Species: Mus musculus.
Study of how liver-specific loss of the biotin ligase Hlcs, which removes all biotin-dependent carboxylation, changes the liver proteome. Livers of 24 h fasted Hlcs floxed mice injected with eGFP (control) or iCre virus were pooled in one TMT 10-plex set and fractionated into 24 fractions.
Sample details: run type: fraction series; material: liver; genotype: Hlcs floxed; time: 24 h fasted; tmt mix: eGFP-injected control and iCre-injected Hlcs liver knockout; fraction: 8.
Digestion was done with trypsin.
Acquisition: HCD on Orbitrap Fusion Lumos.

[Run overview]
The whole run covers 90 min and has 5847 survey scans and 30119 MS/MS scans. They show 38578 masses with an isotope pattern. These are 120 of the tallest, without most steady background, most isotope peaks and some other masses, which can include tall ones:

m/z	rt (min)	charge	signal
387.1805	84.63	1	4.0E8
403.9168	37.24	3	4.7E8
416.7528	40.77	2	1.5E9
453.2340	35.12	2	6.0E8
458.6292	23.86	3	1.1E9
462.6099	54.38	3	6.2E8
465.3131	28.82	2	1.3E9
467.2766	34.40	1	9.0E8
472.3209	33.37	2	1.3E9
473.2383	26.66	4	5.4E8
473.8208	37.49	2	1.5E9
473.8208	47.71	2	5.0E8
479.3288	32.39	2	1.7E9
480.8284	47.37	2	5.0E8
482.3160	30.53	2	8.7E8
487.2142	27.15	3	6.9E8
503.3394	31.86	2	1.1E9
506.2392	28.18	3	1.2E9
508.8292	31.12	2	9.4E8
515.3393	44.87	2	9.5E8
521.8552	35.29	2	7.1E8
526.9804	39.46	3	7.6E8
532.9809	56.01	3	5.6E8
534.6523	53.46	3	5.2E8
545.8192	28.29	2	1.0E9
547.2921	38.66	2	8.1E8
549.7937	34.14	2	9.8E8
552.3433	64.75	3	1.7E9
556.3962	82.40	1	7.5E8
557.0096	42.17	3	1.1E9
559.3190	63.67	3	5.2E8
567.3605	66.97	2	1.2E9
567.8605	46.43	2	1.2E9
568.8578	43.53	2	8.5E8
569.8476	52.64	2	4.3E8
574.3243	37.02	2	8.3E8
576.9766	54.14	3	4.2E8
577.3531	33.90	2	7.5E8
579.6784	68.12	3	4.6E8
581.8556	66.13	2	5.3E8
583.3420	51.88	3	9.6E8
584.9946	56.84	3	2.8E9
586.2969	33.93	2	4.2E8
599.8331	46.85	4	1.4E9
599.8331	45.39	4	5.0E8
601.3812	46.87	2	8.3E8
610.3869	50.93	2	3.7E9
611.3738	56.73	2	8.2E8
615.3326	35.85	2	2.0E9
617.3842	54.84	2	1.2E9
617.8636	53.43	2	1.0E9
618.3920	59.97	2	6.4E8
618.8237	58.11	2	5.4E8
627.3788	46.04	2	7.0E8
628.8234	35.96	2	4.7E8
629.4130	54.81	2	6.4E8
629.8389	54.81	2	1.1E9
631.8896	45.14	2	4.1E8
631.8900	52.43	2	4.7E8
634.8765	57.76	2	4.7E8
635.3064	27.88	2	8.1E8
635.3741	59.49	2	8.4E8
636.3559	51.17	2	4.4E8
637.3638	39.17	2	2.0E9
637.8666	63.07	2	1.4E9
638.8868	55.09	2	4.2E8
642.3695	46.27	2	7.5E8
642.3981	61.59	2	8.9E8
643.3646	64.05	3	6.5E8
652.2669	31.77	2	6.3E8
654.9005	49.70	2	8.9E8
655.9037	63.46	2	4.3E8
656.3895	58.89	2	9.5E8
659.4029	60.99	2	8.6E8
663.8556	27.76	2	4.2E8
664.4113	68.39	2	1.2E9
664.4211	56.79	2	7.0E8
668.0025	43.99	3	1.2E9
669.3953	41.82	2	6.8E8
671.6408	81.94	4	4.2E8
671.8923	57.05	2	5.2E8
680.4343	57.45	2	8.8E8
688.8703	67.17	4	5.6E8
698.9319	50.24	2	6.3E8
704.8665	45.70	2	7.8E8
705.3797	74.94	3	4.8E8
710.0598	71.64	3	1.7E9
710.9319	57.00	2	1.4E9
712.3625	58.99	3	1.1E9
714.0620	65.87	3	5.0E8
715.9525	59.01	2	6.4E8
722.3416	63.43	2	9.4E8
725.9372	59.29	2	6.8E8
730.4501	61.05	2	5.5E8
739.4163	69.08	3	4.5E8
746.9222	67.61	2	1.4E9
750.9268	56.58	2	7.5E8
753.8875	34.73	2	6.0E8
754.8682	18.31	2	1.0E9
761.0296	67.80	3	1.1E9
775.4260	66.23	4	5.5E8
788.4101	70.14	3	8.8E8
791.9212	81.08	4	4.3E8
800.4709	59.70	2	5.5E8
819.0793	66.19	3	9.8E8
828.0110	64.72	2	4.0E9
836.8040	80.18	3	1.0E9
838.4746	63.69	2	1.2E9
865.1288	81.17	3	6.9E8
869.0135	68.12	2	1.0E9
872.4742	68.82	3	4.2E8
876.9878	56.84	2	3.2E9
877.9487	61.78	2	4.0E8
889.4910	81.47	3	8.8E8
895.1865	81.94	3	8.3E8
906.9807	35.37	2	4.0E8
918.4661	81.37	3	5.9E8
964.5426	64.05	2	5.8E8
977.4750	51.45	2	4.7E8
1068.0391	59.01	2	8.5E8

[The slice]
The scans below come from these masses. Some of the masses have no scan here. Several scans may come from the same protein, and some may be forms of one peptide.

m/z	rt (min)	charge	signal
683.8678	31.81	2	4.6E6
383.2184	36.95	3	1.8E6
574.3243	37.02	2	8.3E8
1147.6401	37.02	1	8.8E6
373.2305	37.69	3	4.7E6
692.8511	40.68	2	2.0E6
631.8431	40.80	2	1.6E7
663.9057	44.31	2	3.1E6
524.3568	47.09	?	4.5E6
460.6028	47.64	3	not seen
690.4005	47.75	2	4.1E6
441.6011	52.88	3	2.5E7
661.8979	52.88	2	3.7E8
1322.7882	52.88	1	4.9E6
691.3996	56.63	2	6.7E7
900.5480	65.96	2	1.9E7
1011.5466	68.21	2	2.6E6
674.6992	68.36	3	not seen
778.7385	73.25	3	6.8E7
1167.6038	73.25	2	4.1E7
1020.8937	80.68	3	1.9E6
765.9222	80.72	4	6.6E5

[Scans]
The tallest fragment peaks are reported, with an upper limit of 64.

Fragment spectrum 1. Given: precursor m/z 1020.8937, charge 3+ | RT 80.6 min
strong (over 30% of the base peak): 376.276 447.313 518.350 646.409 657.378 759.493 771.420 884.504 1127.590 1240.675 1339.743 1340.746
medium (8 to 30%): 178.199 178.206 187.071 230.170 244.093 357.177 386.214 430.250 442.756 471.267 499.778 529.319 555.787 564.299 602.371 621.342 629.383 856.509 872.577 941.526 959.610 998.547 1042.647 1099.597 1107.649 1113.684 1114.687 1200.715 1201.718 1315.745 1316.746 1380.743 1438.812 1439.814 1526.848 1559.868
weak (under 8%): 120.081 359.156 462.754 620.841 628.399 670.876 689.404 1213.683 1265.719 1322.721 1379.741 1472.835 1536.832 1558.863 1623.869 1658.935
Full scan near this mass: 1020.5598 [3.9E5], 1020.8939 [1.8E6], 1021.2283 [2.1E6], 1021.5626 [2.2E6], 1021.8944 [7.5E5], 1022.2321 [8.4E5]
Explained peaks: 376.276 [y1 +K[TMT6plex]] | 447.313 [y2 +A] | 518.350 [y3 +A] | 646.409 [y4 +Q] | 759.493 [y5 +I] | 872.577 [y6 +L] | 959.610 [y7 +S] | 1379.741 [y11] | 1380.743 [y25++] | 430.250 [b2 +[TMT6plex]-AE] | 529.319 [b3 +V] | 657.378 [b4 +Q] | 771.420 [b5 +N] | 884.504 [b6 +L] | 941.526 [b7 +G] | 998.547 [b8 +G] | 1127.590 [b9 +E] | 1240.675 [b10 +L] | 1339.743 [b11 +V] | 1438.812 [b12 +V] | 628.399 [y4-H2O] | 629.383 [y4-NH3] | 1042.647 [y8-CH4SO] | 1113.684 [y9-CH4SO] | 1200.715 [y10-CH4SO] | 1315.745 [y11-CH4SO] | 1558.863 [y14-CH4SO] | 1322.721 [b11-NH3] | 856.509 [a6] | 1099.597 [a9] | 187.071 [int(GE)] | 244.093 [int(GGE)] | 357.177 [int(EVQ)] | 359.156 [int(SGVD)] | 230.170 [tag ion] | 1114.687 [y9-CH4SO iso1] | 1201.718 [y10-CH4SO iso1] | 1316.746 [y11-CH4SO iso1] | 1340.746 [b11 iso1] | 1439.814 [b12 iso1] | 1559.868 [y14-CH4SO iso1]
Hits:
  [TMT6plex]-AEVQNLGGELVVSGVDSAM[Oxidation]SLIQAAK[TMT6plex] 0.99
Source protein: Catenin alpha-1 (Ctnna1, P26231)

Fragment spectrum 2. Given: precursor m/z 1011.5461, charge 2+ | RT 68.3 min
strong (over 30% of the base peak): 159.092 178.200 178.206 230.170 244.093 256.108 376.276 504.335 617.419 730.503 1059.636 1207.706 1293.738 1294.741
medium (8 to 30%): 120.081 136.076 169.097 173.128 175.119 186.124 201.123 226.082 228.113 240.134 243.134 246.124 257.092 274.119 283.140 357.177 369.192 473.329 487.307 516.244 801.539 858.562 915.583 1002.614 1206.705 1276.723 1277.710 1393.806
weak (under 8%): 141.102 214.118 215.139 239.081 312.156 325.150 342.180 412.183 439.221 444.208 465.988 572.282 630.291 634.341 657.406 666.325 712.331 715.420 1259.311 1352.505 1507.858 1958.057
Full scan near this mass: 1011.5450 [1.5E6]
Explained peaks: 376.276 [y1 +K[TMT6plex]] | 504.335 [y2 +Q] | 617.419 [y3 +L] | 730.503 [y4 +L] | 801.539 [y5 +A] | 858.562 [y6 +G] | 915.583 [y7 +G] | 1002.614 [y8 +S] | 1059.636 [y9 +G] | 1206.705 [y10 +F] | 1293.738 [y11 +S] | 274.119 [b2 +WS] | 516.244 [b4 +IE] | 630.291 [b5 +N] | 487.307 [y2-NH3] | 256.108 [b2-H2O] | 369.192 [b3-H2O] | 712.331 [b6-NH3] | 246.124 [a2] | 173.128 [int(SI-CO)] | 186.124 [int(NV-CO)] | 201.123 [int(SI)] | 214.118 [int(NV)] | 215.139 [int(IE-CO)] | 226.082 [int(EN-H2O)] | 243.134 [int(IE)] | 244.093 [int(EN)] | 357.177 [int(IEN)] | 444.208 [int(SIEN)] | 120.081 [immonium F] | 159.092 [immonium W] | 230.170 [tag ion] | 1294.741 [y11 iso1]
Hits:
  WSIENVSFGSGGALLQK[TMT6plex] 0.99
Source protein: Nicotinamide phosphoribosyltransferase (Nampt, Q99KQ4)

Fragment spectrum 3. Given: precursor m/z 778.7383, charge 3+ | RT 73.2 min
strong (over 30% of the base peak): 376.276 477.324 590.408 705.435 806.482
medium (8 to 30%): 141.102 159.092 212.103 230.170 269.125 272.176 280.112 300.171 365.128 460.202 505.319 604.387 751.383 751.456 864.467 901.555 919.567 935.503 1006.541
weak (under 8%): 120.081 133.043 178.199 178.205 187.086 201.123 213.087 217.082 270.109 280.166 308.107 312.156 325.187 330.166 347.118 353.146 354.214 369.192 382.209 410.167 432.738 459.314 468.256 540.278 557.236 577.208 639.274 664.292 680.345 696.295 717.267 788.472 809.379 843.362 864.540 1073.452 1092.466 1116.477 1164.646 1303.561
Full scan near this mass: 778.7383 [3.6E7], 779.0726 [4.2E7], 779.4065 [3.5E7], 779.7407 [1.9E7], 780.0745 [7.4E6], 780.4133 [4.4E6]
Explained peaks: 376.276 [y1 +K[TMT6plex]] | 477.324 [y2 +T] | 590.408 [y3 +I] | 705.435 [y4 +D] | 806.482 [y5 +T] | 919.567 [y6 +L] | 864.467 [y15++] | 300.171 [b2 +IW] | 460.202 [b3 +C[Carbamidomethyl]] | 664.292 [b5 +FG] | 459.314 [y2-H2O] | 788.472 [y5-H2O] | 901.555 [y6-H2O] | 1073.452 [b10-H2O] | 272.176 [a2] | 212.103 [int(PN)] | 213.087 [int(PD)] | 217.082 [int(TD)] | 269.125 [int(GPN)] | 270.109 [int(GPD)] | 280.112 [int(C[Carbamidomethyl]F-CO)] | 308.107 [int(C[Carbamidomethyl]F)] | 312.156 [int(LTD-H2O)] | 325.187 [int(PNI)] | 330.166 [int(LTD)] | 347.118 [int(WC[Carbamidomethyl])] | 365.128 [int(C[Carbamidomethyl]FG)] | 382.209 [int(GPNI)] | 120.081 [immonium F] | 133.043 [immonium C(cam)] | 159.092 [immonium W] | 230.170 [tag ion]
Hits:
  IWC[Carbamidomethyl]FGPDGTGPNILTDITK[TMT6plex] 0.99
Source protein: Elongation factor 2 (Eef2, P58252)

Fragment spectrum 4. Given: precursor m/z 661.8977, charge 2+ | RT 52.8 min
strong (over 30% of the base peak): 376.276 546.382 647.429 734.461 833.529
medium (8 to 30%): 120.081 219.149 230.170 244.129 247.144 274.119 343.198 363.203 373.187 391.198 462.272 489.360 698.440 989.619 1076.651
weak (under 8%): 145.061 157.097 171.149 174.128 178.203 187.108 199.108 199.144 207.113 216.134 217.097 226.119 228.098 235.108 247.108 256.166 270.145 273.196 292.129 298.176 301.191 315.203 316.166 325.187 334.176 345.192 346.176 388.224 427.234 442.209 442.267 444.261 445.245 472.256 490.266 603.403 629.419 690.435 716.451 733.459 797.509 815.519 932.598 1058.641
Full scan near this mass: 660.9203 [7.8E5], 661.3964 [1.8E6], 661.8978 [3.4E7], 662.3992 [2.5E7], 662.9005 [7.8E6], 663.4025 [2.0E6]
Explained peaks: 376.276 [y1 +K[TMT6plex]] | 489.360 [y2 +L] | 546.382 [y3 +G] | 647.429 [y4 +T] | 734.461 [y5 +S] | 833.529 [y6 +V] | 932.598 [y7 +V] | 989.619 [y8 +G] | 1076.651 [y9 +S] | 247.144 [b2 +VF] | 334.176 [b3 +S] | 391.198 [b4 +G] | 490.266 [b5 +V] | 629.419 [y4-H2O] | 716.451 [y5-H2O] | 815.519 [y6-H2O] | 1058.641 [y9-H2O] | 316.166 [b3-H2O] | 373.187 [b4-H2O] | 472.256 [b5-H2O] | 219.149 [a2] | 363.203 [a4] | 462.272 [a5] | 145.061 [int(SG)] | 157.097 [int(GV)] | 171.149 [int(VV-CO)] | 187.108 [int(VS)] | 199.144 [int(VV)] | 207.113 [int(FS-CO)] | 217.097 [int(FS-H2O)] | 226.119 [int(SGV-H2O)] | 235.108 [int(FS)] | 244.129 [int(SGV)] | 256.166 [int(GVV)] | 274.119 [int(FSG-H2O)] | 292.129 [int(FSG)] | 343.198 [int(SGVV)] | 120.081 [immonium F] | 230.170 [tag ion]
Hits:
  VFSGVVSTGLK[TMT6plex] 0.99
Source protein: Elongation factor 2 (Eef2, P58252)

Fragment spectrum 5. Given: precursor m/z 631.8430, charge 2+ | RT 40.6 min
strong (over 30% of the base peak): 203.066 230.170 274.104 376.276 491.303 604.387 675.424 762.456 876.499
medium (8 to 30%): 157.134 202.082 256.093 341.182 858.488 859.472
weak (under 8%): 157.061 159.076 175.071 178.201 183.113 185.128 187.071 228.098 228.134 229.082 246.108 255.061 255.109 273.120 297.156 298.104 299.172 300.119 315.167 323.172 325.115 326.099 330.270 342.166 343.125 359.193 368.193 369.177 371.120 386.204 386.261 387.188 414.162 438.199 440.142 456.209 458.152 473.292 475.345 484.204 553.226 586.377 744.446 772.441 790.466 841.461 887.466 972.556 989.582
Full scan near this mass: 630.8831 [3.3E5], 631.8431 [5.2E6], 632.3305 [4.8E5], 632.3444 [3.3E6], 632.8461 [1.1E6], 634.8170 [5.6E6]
Explained peaks: 376.276 [y1 +K[TMT6plex]] | 491.303 [y2 +D] | 604.387 [y3 +I] | 675.424 [y4 +A] | 762.456 [y5 +S] | 876.499 [y6 +N] | 989.582 [y7 +L] | 203.066 [b2 +SD] | 274.104 [b3 +A] | 387.188 [b4 +L] | 473.292 [y2-H2O] | 586.377 [y3-H2O] | 744.446 [y5-H2O] | 858.488 [y6-H2O] | 859.472 [y6-NH3] | 972.556 [y7-NH3] | 256.093 [b3-H2O] | 369.177 [b4-H2O] | 484.204 [b5-NH3] | 175.071 [a2] | 246.108 [a3] | 359.193 [a4] | 157.134 [int(AL-CO)] | 159.076 [int(SA)] | 185.128 [int(AL)] | 187.071 [int(DA)] | 202.082 [int(NS)] | 228.134 [int(LN)] | 255.109 [int(NSA-H2O)] | 273.120 [int(NSA)] | 297.156 [int(LNS-H2O)] | 299.172 [int(ALN)] | 315.167 [int(LNS)] | 386.204 [int(ALNS)] | 230.170 [tag ion]
Hits:
  SDALNSAIDK[TMT6plex] 0.99
Source protein: Catenin alpha-1 (Ctnna1, P26231)

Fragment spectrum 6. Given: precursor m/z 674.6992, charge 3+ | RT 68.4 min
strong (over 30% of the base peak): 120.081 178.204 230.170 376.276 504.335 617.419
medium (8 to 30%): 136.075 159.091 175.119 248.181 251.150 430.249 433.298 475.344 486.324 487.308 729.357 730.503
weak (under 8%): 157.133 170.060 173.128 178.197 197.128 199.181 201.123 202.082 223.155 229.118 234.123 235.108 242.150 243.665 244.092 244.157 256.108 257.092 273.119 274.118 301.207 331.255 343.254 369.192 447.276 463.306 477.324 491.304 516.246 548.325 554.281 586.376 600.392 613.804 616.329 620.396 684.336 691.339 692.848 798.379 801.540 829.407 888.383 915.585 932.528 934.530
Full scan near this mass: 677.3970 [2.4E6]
The same neutral mass as scan 2, in a different charge state and at about the same time. Shared peaks include that scan's b2, b4, y1, y2, y3, y4, y5 and y7.
Explained peaks: 376.276 [y1 +K[TMT6plex]] | 504.335 [y2 +Q] | 617.419 [y3 +L] | 730.503 [y4 +L] | 801.540 [y5 +A] | 915.585 [y7 +GG] | 274.118 [b2 +WS] | 516.246 [b4 +IE] | 729.357 [b6 +NV] | 486.324 [y2-H2O] | 487.308 [y2-NH3] | 244.157 [y2-NH3++] | 600.392 [y3-NH3] | 256.108 [b2-H2O] | 369.192 [b3-H2O] | 798.379 [b7-H2O] | 173.128 [int(SI-CO)] | 201.123 [int(SI)] | 202.082 [int(GSG)] | 235.108 [int(SF)] | 242.150 [int(LQ)] | 244.092 [int(EN)] | 273.119 [int(SGGA)] | 120.081 [immonium F] | 159.091 [immonium W] | 230.170 [tag ion]
Hits:
  WSIENVSFGSGGALLQK[TMT6plex] 0.99
Source protein: Nicotinamide phosphoribosyltransferase (Nampt, Q99KQ4)

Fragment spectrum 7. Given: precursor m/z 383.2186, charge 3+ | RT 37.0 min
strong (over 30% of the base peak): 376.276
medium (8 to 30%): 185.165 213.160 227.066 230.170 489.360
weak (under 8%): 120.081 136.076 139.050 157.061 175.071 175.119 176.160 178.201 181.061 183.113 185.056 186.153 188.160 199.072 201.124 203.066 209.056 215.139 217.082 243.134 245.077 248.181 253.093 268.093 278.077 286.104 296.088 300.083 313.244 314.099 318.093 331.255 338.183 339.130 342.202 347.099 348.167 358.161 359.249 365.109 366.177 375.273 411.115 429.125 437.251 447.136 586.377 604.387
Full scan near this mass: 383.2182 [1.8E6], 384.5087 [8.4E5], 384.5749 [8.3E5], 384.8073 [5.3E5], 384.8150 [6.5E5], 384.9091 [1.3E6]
Explained peaks: 376.276 [y1 +K[TMT6plex]] | 489.360 [y2 +L] | 604.387 [y3 +D] | 213.160 [b2 +VL] | 342.202 [b3 +E] | 359.249 [y1-NH3] | 586.377 [y3-H2O] | 185.165 [a2] | 175.071 [int(DS-CO)] | 185.056 [int(DS-H2O)] | 203.066 [int(DS)] | 215.139 [int(LE-CO)] | 217.082 [int(ED-CO)] | 227.066 [int(ED-H2O)] | 243.134 [int(LE)] | 245.077 [int(ED)] | 300.083 [int(DSD-H2O)] | 318.093 [int(DSD)] | 358.161 [int(LED)] | 447.136 [int(EDSD)] | 230.170 [tag ion]
Hits:
  VLEDSDLK[TMT6plex] 0.98
Source protein: Endoplasmic reticulum chaperone BiP (Hspa5, P20029)

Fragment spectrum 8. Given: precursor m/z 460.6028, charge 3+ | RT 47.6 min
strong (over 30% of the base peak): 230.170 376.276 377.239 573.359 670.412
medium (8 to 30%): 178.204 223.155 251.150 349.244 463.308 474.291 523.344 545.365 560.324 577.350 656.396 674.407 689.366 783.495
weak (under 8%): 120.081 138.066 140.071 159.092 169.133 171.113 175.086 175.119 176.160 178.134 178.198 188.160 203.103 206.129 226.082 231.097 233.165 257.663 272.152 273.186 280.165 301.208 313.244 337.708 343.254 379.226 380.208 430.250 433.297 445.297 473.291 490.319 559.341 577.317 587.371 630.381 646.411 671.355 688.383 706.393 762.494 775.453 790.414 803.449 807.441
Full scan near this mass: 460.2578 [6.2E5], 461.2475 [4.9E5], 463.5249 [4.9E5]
Explained peaks: 376.276 [y1 +K[TMT6plex]] | 463.308 [y2 +S] | 577.350 [y3 +N] | 706.393 [y4 +E] | 807.441 [y5 +T] | 377.239 [b1 +[TMT6plex]-F] | 474.291 [b2 +P] | 573.359 [b3 +V] | 674.407 [b4 +T] | 803.449 [b5 +E] | 445.297 [y2-H2O] | 223.155 [y2-H2O++] | 559.341 [y3-H2O] | 560.324 [y3-NH3] | 688.383 [y4-H2O] | 689.366 [y4-NH3] | 790.414 [y5-NH3] | 656.396 [b4-H2O] | 349.244 [a1] | 545.365 [a3] | 646.411 [a4] | 775.453 [a5] | 203.103 [int(TE-CO)] | 231.097 [int(TE)] | 120.081 [immonium F] | 230.170 [tag ion]
Hits:
  [TMT6plex]-FPVTENSK[TMT6plex] 0.99
Source protein: Nicotinamide phosphoribosyltransferase (Nampt, Q99KQ4)

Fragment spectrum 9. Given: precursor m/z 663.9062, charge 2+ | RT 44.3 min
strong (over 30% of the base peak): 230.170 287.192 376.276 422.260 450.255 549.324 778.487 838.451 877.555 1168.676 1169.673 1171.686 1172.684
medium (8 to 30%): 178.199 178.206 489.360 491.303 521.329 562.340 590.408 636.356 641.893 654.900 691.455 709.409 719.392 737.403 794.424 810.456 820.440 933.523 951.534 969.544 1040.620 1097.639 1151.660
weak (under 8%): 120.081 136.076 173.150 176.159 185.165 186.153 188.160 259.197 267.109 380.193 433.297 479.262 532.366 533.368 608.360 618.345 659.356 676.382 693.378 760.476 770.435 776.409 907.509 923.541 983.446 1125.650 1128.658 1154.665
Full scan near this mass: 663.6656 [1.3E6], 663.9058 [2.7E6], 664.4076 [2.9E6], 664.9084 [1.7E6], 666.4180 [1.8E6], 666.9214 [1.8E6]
Explained peaks: 376.276 [y1 +K[TMT6plex]] | 489.360 [y2 +I] | 590.408 [y3 +T] | 691.455 [y4 +T] | 778.487 [y5 +S] | 877.555 [y6 +V] | 1040.620 [y7 +Y] | 287.192 [b1 +[TMT6plex]-G] | 450.255 [b2 +Y] | 549.324 [b3 +V] | 636.356 [b4 +S] | 737.403 [b5 +T] | 838.451 [b6 +T] | 951.534 [b7 +I] | 760.476 [y5-H2O] | 618.345 [b4-H2O] | 719.392 [b5-H2O] | 820.440 [b6-H2O] | 933.523 [b7-H2O] | 259.197 [a1] | 422.260 [a2] | 521.329 [a3] | 608.360 [a4] | 709.409 [a5] | 810.456 [a6] | 923.541 [a7] | 654.900 [prec-H2O++] | 136.076 [immonium Y] | 230.170 [tag ion]
Hits:
  [TMT6plex]-GYVSTTIK[TMT6plex] 0.99
Source protein: Signal transducer and transcription activator 6 (Stat6, P52633)

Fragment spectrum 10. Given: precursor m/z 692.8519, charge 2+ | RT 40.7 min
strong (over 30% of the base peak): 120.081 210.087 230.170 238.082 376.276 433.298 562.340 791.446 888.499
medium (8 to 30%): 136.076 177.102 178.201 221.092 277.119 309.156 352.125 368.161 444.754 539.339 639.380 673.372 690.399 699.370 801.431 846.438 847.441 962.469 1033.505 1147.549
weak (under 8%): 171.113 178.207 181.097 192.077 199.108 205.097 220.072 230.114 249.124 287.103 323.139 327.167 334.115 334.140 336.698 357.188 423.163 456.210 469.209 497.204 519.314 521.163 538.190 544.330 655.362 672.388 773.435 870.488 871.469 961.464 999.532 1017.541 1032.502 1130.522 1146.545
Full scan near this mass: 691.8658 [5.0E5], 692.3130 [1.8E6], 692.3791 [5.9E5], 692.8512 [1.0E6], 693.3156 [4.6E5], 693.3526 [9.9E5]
Explained peaks: 376.276 [y1 +K[TMT6plex]] | 433.298 [y2 +G] | 562.340 [y3 +E] | 690.399 [y4 +Q] | 791.446 [y5 +T] | 888.499 [y6 +P] | 444.754 [y6++] | 1017.541 [y7 +E] | 221.092 [b2 +YG] | 368.161 [b3 +F] | 497.204 [b4 +E] | 544.330 [y3-H2O] | 672.388 [y4-H2O] | 673.372 [y4-NH3] | 773.435 [y5-H2O] | 870.488 [y6-H2O] | 871.469 [y6-NH3] | 999.532 [y7-H2O] | 469.209 [a4] | 171.113 [int(PT-CO)] | 177.102 [int(GF-CO)] | 181.097 [int(PT-H2O)] | 199.108 [int(PT)] | 205.097 [int(GF)] | 230.114 [int(TQ)] | 249.124 [int(FE-CO)] | 277.119 [int(FE)] | 309.156 [int(PTQ-H2O)] | 327.167 [int(PTQ)] | 334.140 [int(GFE)] | 456.210 [int(EPTQ)] | 120.081 [immonium F] | 136.076 [immonium Y] | 230.170 [tag ion]
Hits:
  YGFEPTQEGK[TMT6plex] 0.99
Source protein: Large ribosomal subunit protein mL41 (Mrpl41, Q9CQN7)

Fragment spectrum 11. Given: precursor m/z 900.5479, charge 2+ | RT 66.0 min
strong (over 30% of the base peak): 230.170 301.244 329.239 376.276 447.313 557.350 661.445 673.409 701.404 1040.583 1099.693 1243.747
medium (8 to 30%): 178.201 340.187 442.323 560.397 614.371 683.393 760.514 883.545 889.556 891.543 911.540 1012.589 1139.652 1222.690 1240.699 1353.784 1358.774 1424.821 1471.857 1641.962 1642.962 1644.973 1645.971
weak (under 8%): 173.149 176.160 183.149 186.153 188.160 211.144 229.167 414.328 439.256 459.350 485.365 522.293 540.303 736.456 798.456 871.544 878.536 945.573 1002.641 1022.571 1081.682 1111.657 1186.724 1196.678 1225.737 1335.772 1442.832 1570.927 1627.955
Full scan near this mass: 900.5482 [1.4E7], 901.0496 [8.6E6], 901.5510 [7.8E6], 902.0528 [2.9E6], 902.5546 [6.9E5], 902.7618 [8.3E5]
Explained peaks: 376.276 [y1 +K[TMT6plex]] | 447.313 [y2 +A] | 560.397 [y3 +L] | 661.445 [y4 +T] | 760.514 [y5 +V] | 889.556 [y6 +E] | 1002.641 [y7 +I] | 1099.693 [y8 +P] | 1186.724 [y9 +S] | 1243.747 [y10 +G] | 1358.774 [y11 +D] | 1471.857 [y12 +L] | 329.239 [b1 +[TMT6plex]-V] | 442.323 [b2 +L] | 557.350 [b3 +D] | 614.371 [b4 +G] | 701.404 [b5 +S] | 798.456 [b6 +P] | 911.540 [b7 +I] | 1040.583 [b8 +E] | 1139.652 [b9 +V] | 1240.699 [b10 +T] | 1353.784 [b11 +L] | 1424.821 [b12 +A] | 871.544 [y6-H2O] | 1081.682 [y8-H2O] | 1225.737 [y10-H2O] | 683.393 [b5-H2O] | 1022.571 [b8-H2O] | 1222.690 [b10-H2O] | 1335.772 [b11-H2O] | 301.244 [a1] | 414.328 [a2] | 673.409 [a5] | 883.545 [a7] | 1012.589 [a8] | 1111.657 [a9] | 891.543 [prec-H2O++] | 183.149 [int(PI-CO)] | 211.144 [int(PI)] | 340.187 [int(PIE)] | 439.256 [int(PIEV)] | 540.303 [int(PIEVT)] | 230.170 [tag ion]
Hits:
  [TMT6plex]-VLDGSPIEVTLAK[TMT6plex] 0.99
Source protein: APOBEC1 complementation factor (A1cf, Q5YD48)

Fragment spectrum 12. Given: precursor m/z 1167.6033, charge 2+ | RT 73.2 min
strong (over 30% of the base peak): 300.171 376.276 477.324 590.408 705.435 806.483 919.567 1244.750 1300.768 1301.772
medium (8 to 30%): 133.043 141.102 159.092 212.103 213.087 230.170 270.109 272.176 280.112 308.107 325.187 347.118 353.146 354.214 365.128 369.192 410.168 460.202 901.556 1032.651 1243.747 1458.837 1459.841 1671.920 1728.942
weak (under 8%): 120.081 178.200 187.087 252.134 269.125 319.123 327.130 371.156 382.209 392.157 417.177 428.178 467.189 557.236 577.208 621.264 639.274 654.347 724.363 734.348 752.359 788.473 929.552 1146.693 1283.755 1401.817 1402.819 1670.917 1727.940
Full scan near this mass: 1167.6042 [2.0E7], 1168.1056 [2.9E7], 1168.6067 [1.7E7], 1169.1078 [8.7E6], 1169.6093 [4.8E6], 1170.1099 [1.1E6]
The same neutral mass as scan 3, at another charge and at about the same time. Shared peaks include that scan's b2, b3, y1, y2, y3, y4, y5 and y6.
Explained peaks: 376.276 [y1 +K[TMT6plex]] | 477.324 [y2 +T] | 590.408 [y3 +I] | 705.435 [y4 +D] | 806.483 [y5 +T] | 919.567 [y6 +L] | 1032.651 [y7 +I] | 1146.693 [y8 +N] | 1243.747 [y9 +P] | 1300.768 [y10 +G] | 1401.817 [y11 +T] | 1458.837 [y12 +G] | 1670.917 [y14 +PD] | 1727.940 [y15 +G] | 300.171 [b2 +IW] | 460.202 [b3 +C[Carbamidomethyl]] | 788.473 [y5-H2O] | 901.556 [y6-H2O] | 272.176 [a2] | 212.103 [int(PN)] | 213.087 [int(PD)] | 269.125 [int(GPN)] | 270.109 [int(GPD)] | 280.112 [int(C[Carbamidomethyl]F-CO)] | 308.107 [int(C[Carbamidomethyl]F)] | 319.123 [int(WC[Carbamidomethyl]-CO)] | 325.187 [int(PNI)] | 327.130 [int(GPDG)] | 347.118 [int(WC[Carbamidomethyl])] | 365.128 [int(C[Carbamidomethyl]FG)] | 371.156 [int(PDGT)] | 382.209 [int(GPNI)] | 417.177 [int(FGPD)] | 428.178 [int(PDGTG)] | 654.347 [int(PNILTD)] | 120.081 [immonium F] | 133.043 [immonium C(cam)] | 159.092 [immonium W] | 230.170 [tag ion] | 1244.750 [y9 iso1] | 1301.772 [y10 iso1] | 1402.819 [y11 iso1] | 1459.841 [y12 iso1] | 1728.942 [y15 iso1]
Hits:
  IWC[Carbamidomethyl]FGPDGTGPNILTDITK[TMT6plex] 0.99
Source protein: Elongation factor 2 (Eef2, P58252)

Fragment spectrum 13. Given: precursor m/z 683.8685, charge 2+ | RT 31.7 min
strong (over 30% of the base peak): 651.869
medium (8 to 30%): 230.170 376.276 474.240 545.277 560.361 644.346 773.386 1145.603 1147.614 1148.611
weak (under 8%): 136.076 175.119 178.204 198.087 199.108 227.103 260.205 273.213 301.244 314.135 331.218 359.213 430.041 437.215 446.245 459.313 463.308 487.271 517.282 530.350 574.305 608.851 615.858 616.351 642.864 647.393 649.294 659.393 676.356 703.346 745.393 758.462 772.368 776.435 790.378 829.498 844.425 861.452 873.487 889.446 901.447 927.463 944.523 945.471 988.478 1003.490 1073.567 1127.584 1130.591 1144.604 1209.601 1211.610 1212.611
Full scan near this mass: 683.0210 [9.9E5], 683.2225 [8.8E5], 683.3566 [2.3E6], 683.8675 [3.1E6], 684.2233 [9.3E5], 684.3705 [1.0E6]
Explained peaks: 376.276 [y1 +K[TMT6plex]] | 359.213 [b1 +[TMT6plex]-E] | 474.240 [b2 +D] | 545.277 [b3 +A] | 644.346 [b4 +V] | 773.386 [b5 +E] | 844.425 [b6 +A] | 459.313 [y2-CH4SO] | 530.350 [y3-CH4SO] | 659.393 [y4-CH4SO] | 758.462 [y5-CH4SO] | 829.498 [y6-CH4SO] | 944.523 [y7-CH4SO] | 927.463 [b7-CH4SO] | 331.218 [a1] | 446.245 [a2] | 517.282 [a3] | 616.351 [a4] | 745.393 [a5] | 651.869 [prec-CH4SO++] | 230.170 [tag ion]
Hits:
  [TMT6plex]-EDAVEAM[Oxidation]K[TMT6plex] 0.99
Source protein: APOBEC1 complementation factor (A1cf, Q5YD48)

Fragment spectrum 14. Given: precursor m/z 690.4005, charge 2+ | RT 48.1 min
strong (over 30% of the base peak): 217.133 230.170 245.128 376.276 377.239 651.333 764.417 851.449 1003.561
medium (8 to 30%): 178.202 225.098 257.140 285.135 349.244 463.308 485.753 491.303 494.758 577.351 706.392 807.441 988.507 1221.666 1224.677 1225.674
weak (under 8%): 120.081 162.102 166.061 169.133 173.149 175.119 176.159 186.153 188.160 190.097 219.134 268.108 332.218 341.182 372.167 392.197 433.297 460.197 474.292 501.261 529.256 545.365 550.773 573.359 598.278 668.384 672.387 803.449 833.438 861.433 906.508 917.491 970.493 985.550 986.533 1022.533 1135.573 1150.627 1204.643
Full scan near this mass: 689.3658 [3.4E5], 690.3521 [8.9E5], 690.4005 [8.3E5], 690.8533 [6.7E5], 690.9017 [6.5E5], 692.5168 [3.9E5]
The same neutral mass as scan 8, in a different charge state and at about the same time. Recurring here: that scan's b2, b3, b5, y1, y2, y3, y4 and y5.
Explained peaks: 376.276 [y1 +K[TMT6plex]] | 463.308 [y2 +S] | 577.351 [y3 +N] | 706.392 [y4 +E] | 807.441 [y5 +T] | 906.508 [y6 +V] | 1003.561 [y7 +P] | 377.239 [b1 +[TMT6plex]-F] | 474.292 [b2 +P] | 573.359 [b3 +V] | 803.449 [b5 +TE] | 917.491 [b6 +N] | 985.550 [y7-H2O] | 349.244 [a1] | 545.365 [a3] | 120.081 [immonium F] | 230.170 [tag ion]
Hits:
  [TMT6plex]-FPVTENSK[TMT6plex] 0.99
Source protein: Nicotinamide phosphoribosyltransferase (Nampt, Q99KQ4)

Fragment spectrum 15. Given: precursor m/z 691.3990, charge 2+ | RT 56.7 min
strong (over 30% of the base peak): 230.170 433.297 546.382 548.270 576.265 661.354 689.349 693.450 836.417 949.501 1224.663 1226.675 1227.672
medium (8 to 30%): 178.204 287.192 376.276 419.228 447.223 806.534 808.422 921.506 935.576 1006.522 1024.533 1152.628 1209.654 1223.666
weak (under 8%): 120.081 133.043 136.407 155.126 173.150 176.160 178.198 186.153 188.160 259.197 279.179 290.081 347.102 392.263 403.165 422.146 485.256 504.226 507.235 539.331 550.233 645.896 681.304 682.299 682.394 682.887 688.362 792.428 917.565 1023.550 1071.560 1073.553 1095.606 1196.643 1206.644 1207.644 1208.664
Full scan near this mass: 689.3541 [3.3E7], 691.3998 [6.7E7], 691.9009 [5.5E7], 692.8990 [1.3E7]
Explained peaks: 376.276 [y1 +K[TMT6plex]] | 433.297 [y2 +G] | 546.382 [y3 +I] | 693.450 [y4 +F] | 806.534 [y5 +I] | 935.576 [y6 +E] | 1095.606 [y7 +C[Carbamidomethyl]] | 287.192 [b1 +[TMT6plex]-G] | 447.223 [b2 +C[Carbamidomethyl]] | 576.265 [b3 +E] | 689.349 [b4 +I] | 836.417 [b5 +F] | 949.501 [b6 +I] | 1006.522 [b7 +G] | 917.565 [y6-H2O] | 259.197 [a1] | 419.228 [a2] | 548.270 [a3] | 661.354 [a4] | 808.422 [a5] | 921.506 [a6] | 682.394 [prec-H2O++] | 682.887 [prec-NH3++] | 290.081 [int(C[Carbamidomethyl]E)] | 403.165 [int(C[Carbamidomethyl]EI)] | 550.233 [int(C[Carbamidomethyl]EIF)] | 120.081 [immonium F] | 133.043 [immonium C(cam)] | 230.170 [tag ion]
Hits:
  [TMT6plex]-GC[Carbamidomethyl]EIFIGK[TMT6plex] 0.99
Source protein: APOBEC1 complementation factor (A1cf, Q5YD48)

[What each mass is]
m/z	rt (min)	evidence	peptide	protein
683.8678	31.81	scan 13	[TMT6plex]-EDAVEAM[Oxidation]K[TMT6plex]	A1cf
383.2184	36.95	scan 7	VLEDSDLK[TMT6plex]	Hspa5
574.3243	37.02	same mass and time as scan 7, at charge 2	VLEDSDLK[TMT6plex]	Hspa5
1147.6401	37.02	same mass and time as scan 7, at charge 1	VLEDSDLK[TMT6plex]	Hspa5
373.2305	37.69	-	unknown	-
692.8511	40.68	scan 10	YGFEPTQEGK[TMT6plex]	Mrpl41
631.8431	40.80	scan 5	SDALNSAIDK[TMT6plex]	Ctnna1
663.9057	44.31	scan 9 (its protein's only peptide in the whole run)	[TMT6plex]-GYVSTTIK[TMT6plex]	Stat6 (rests on one peptide)
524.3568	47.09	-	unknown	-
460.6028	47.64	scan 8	[TMT6plex]-FPVTENSK[TMT6plex]	Nampt
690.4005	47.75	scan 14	[TMT6plex]-FPVTENSK[TMT6plex]	Nampt
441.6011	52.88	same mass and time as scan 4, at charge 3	VFSGVVSTGLK[TMT6plex]	Eef2
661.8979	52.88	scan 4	VFSGVVSTGLK[TMT6plex]	Eef2
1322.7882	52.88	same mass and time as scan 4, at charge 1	VFSGVVSTGLK[TMT6plex]	Eef2
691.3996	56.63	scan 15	[TMT6plex]-GC[Carbamidomethyl]EIFIGK[TMT6plex]	A1cf
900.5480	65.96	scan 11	[TMT6plex]-VLDGSPIEVTLAK[TMT6plex]	A1cf
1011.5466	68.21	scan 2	WSIENVSFGSGGALLQK[TMT6plex]	Nampt
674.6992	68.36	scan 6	WSIENVSFGSGGALLQK[TMT6plex]	Nampt
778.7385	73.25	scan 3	IWC[Carbamidomethyl]FGPDGTGPNILTDITK[TMT6plex]	Eef2
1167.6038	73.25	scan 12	IWC[Carbamidomethyl]FGPDGTGPNILTDITK[TMT6plex]	Eef2
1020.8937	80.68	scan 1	[TMT6plex]-AEVQNLGGELVVSGVDSAM[Oxidation]SLIQAAK[TMT6plex]	Ctnna1
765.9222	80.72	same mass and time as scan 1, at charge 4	[TMT6plex]-AEVQNLGGELVVSGVDSAM[Oxidation]SLIQAAK[TMT6plex]	Ctnna1

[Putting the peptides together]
- Scans 1 and 5: 2 peptides of Catenin alpha-1 (Ctnna1, P26231). These scans cover residues 361-370 and 798-823 of its 906 residues.
- Scans 2, 6, 8 and 14: 2 peptides of Nicotinamide phosphoribosyltransferase (Nampt, Q99KQ4). These scans cover residues 332-339 and 373-389 of its 491 residues.
- Scans 3, 4 and 12: 2 peptides of Elongation factor 2 (Eef2, P58252). These scans cover residues 416-426 and 649-667 of its 858 residues.
- Scans 11, 13 and 15: 3 peptides of APOBEC1 complementation factor (A1cf, Q5YD48). These scans cover residues 55-62, 277-284 and 290-302 of its 595 residues.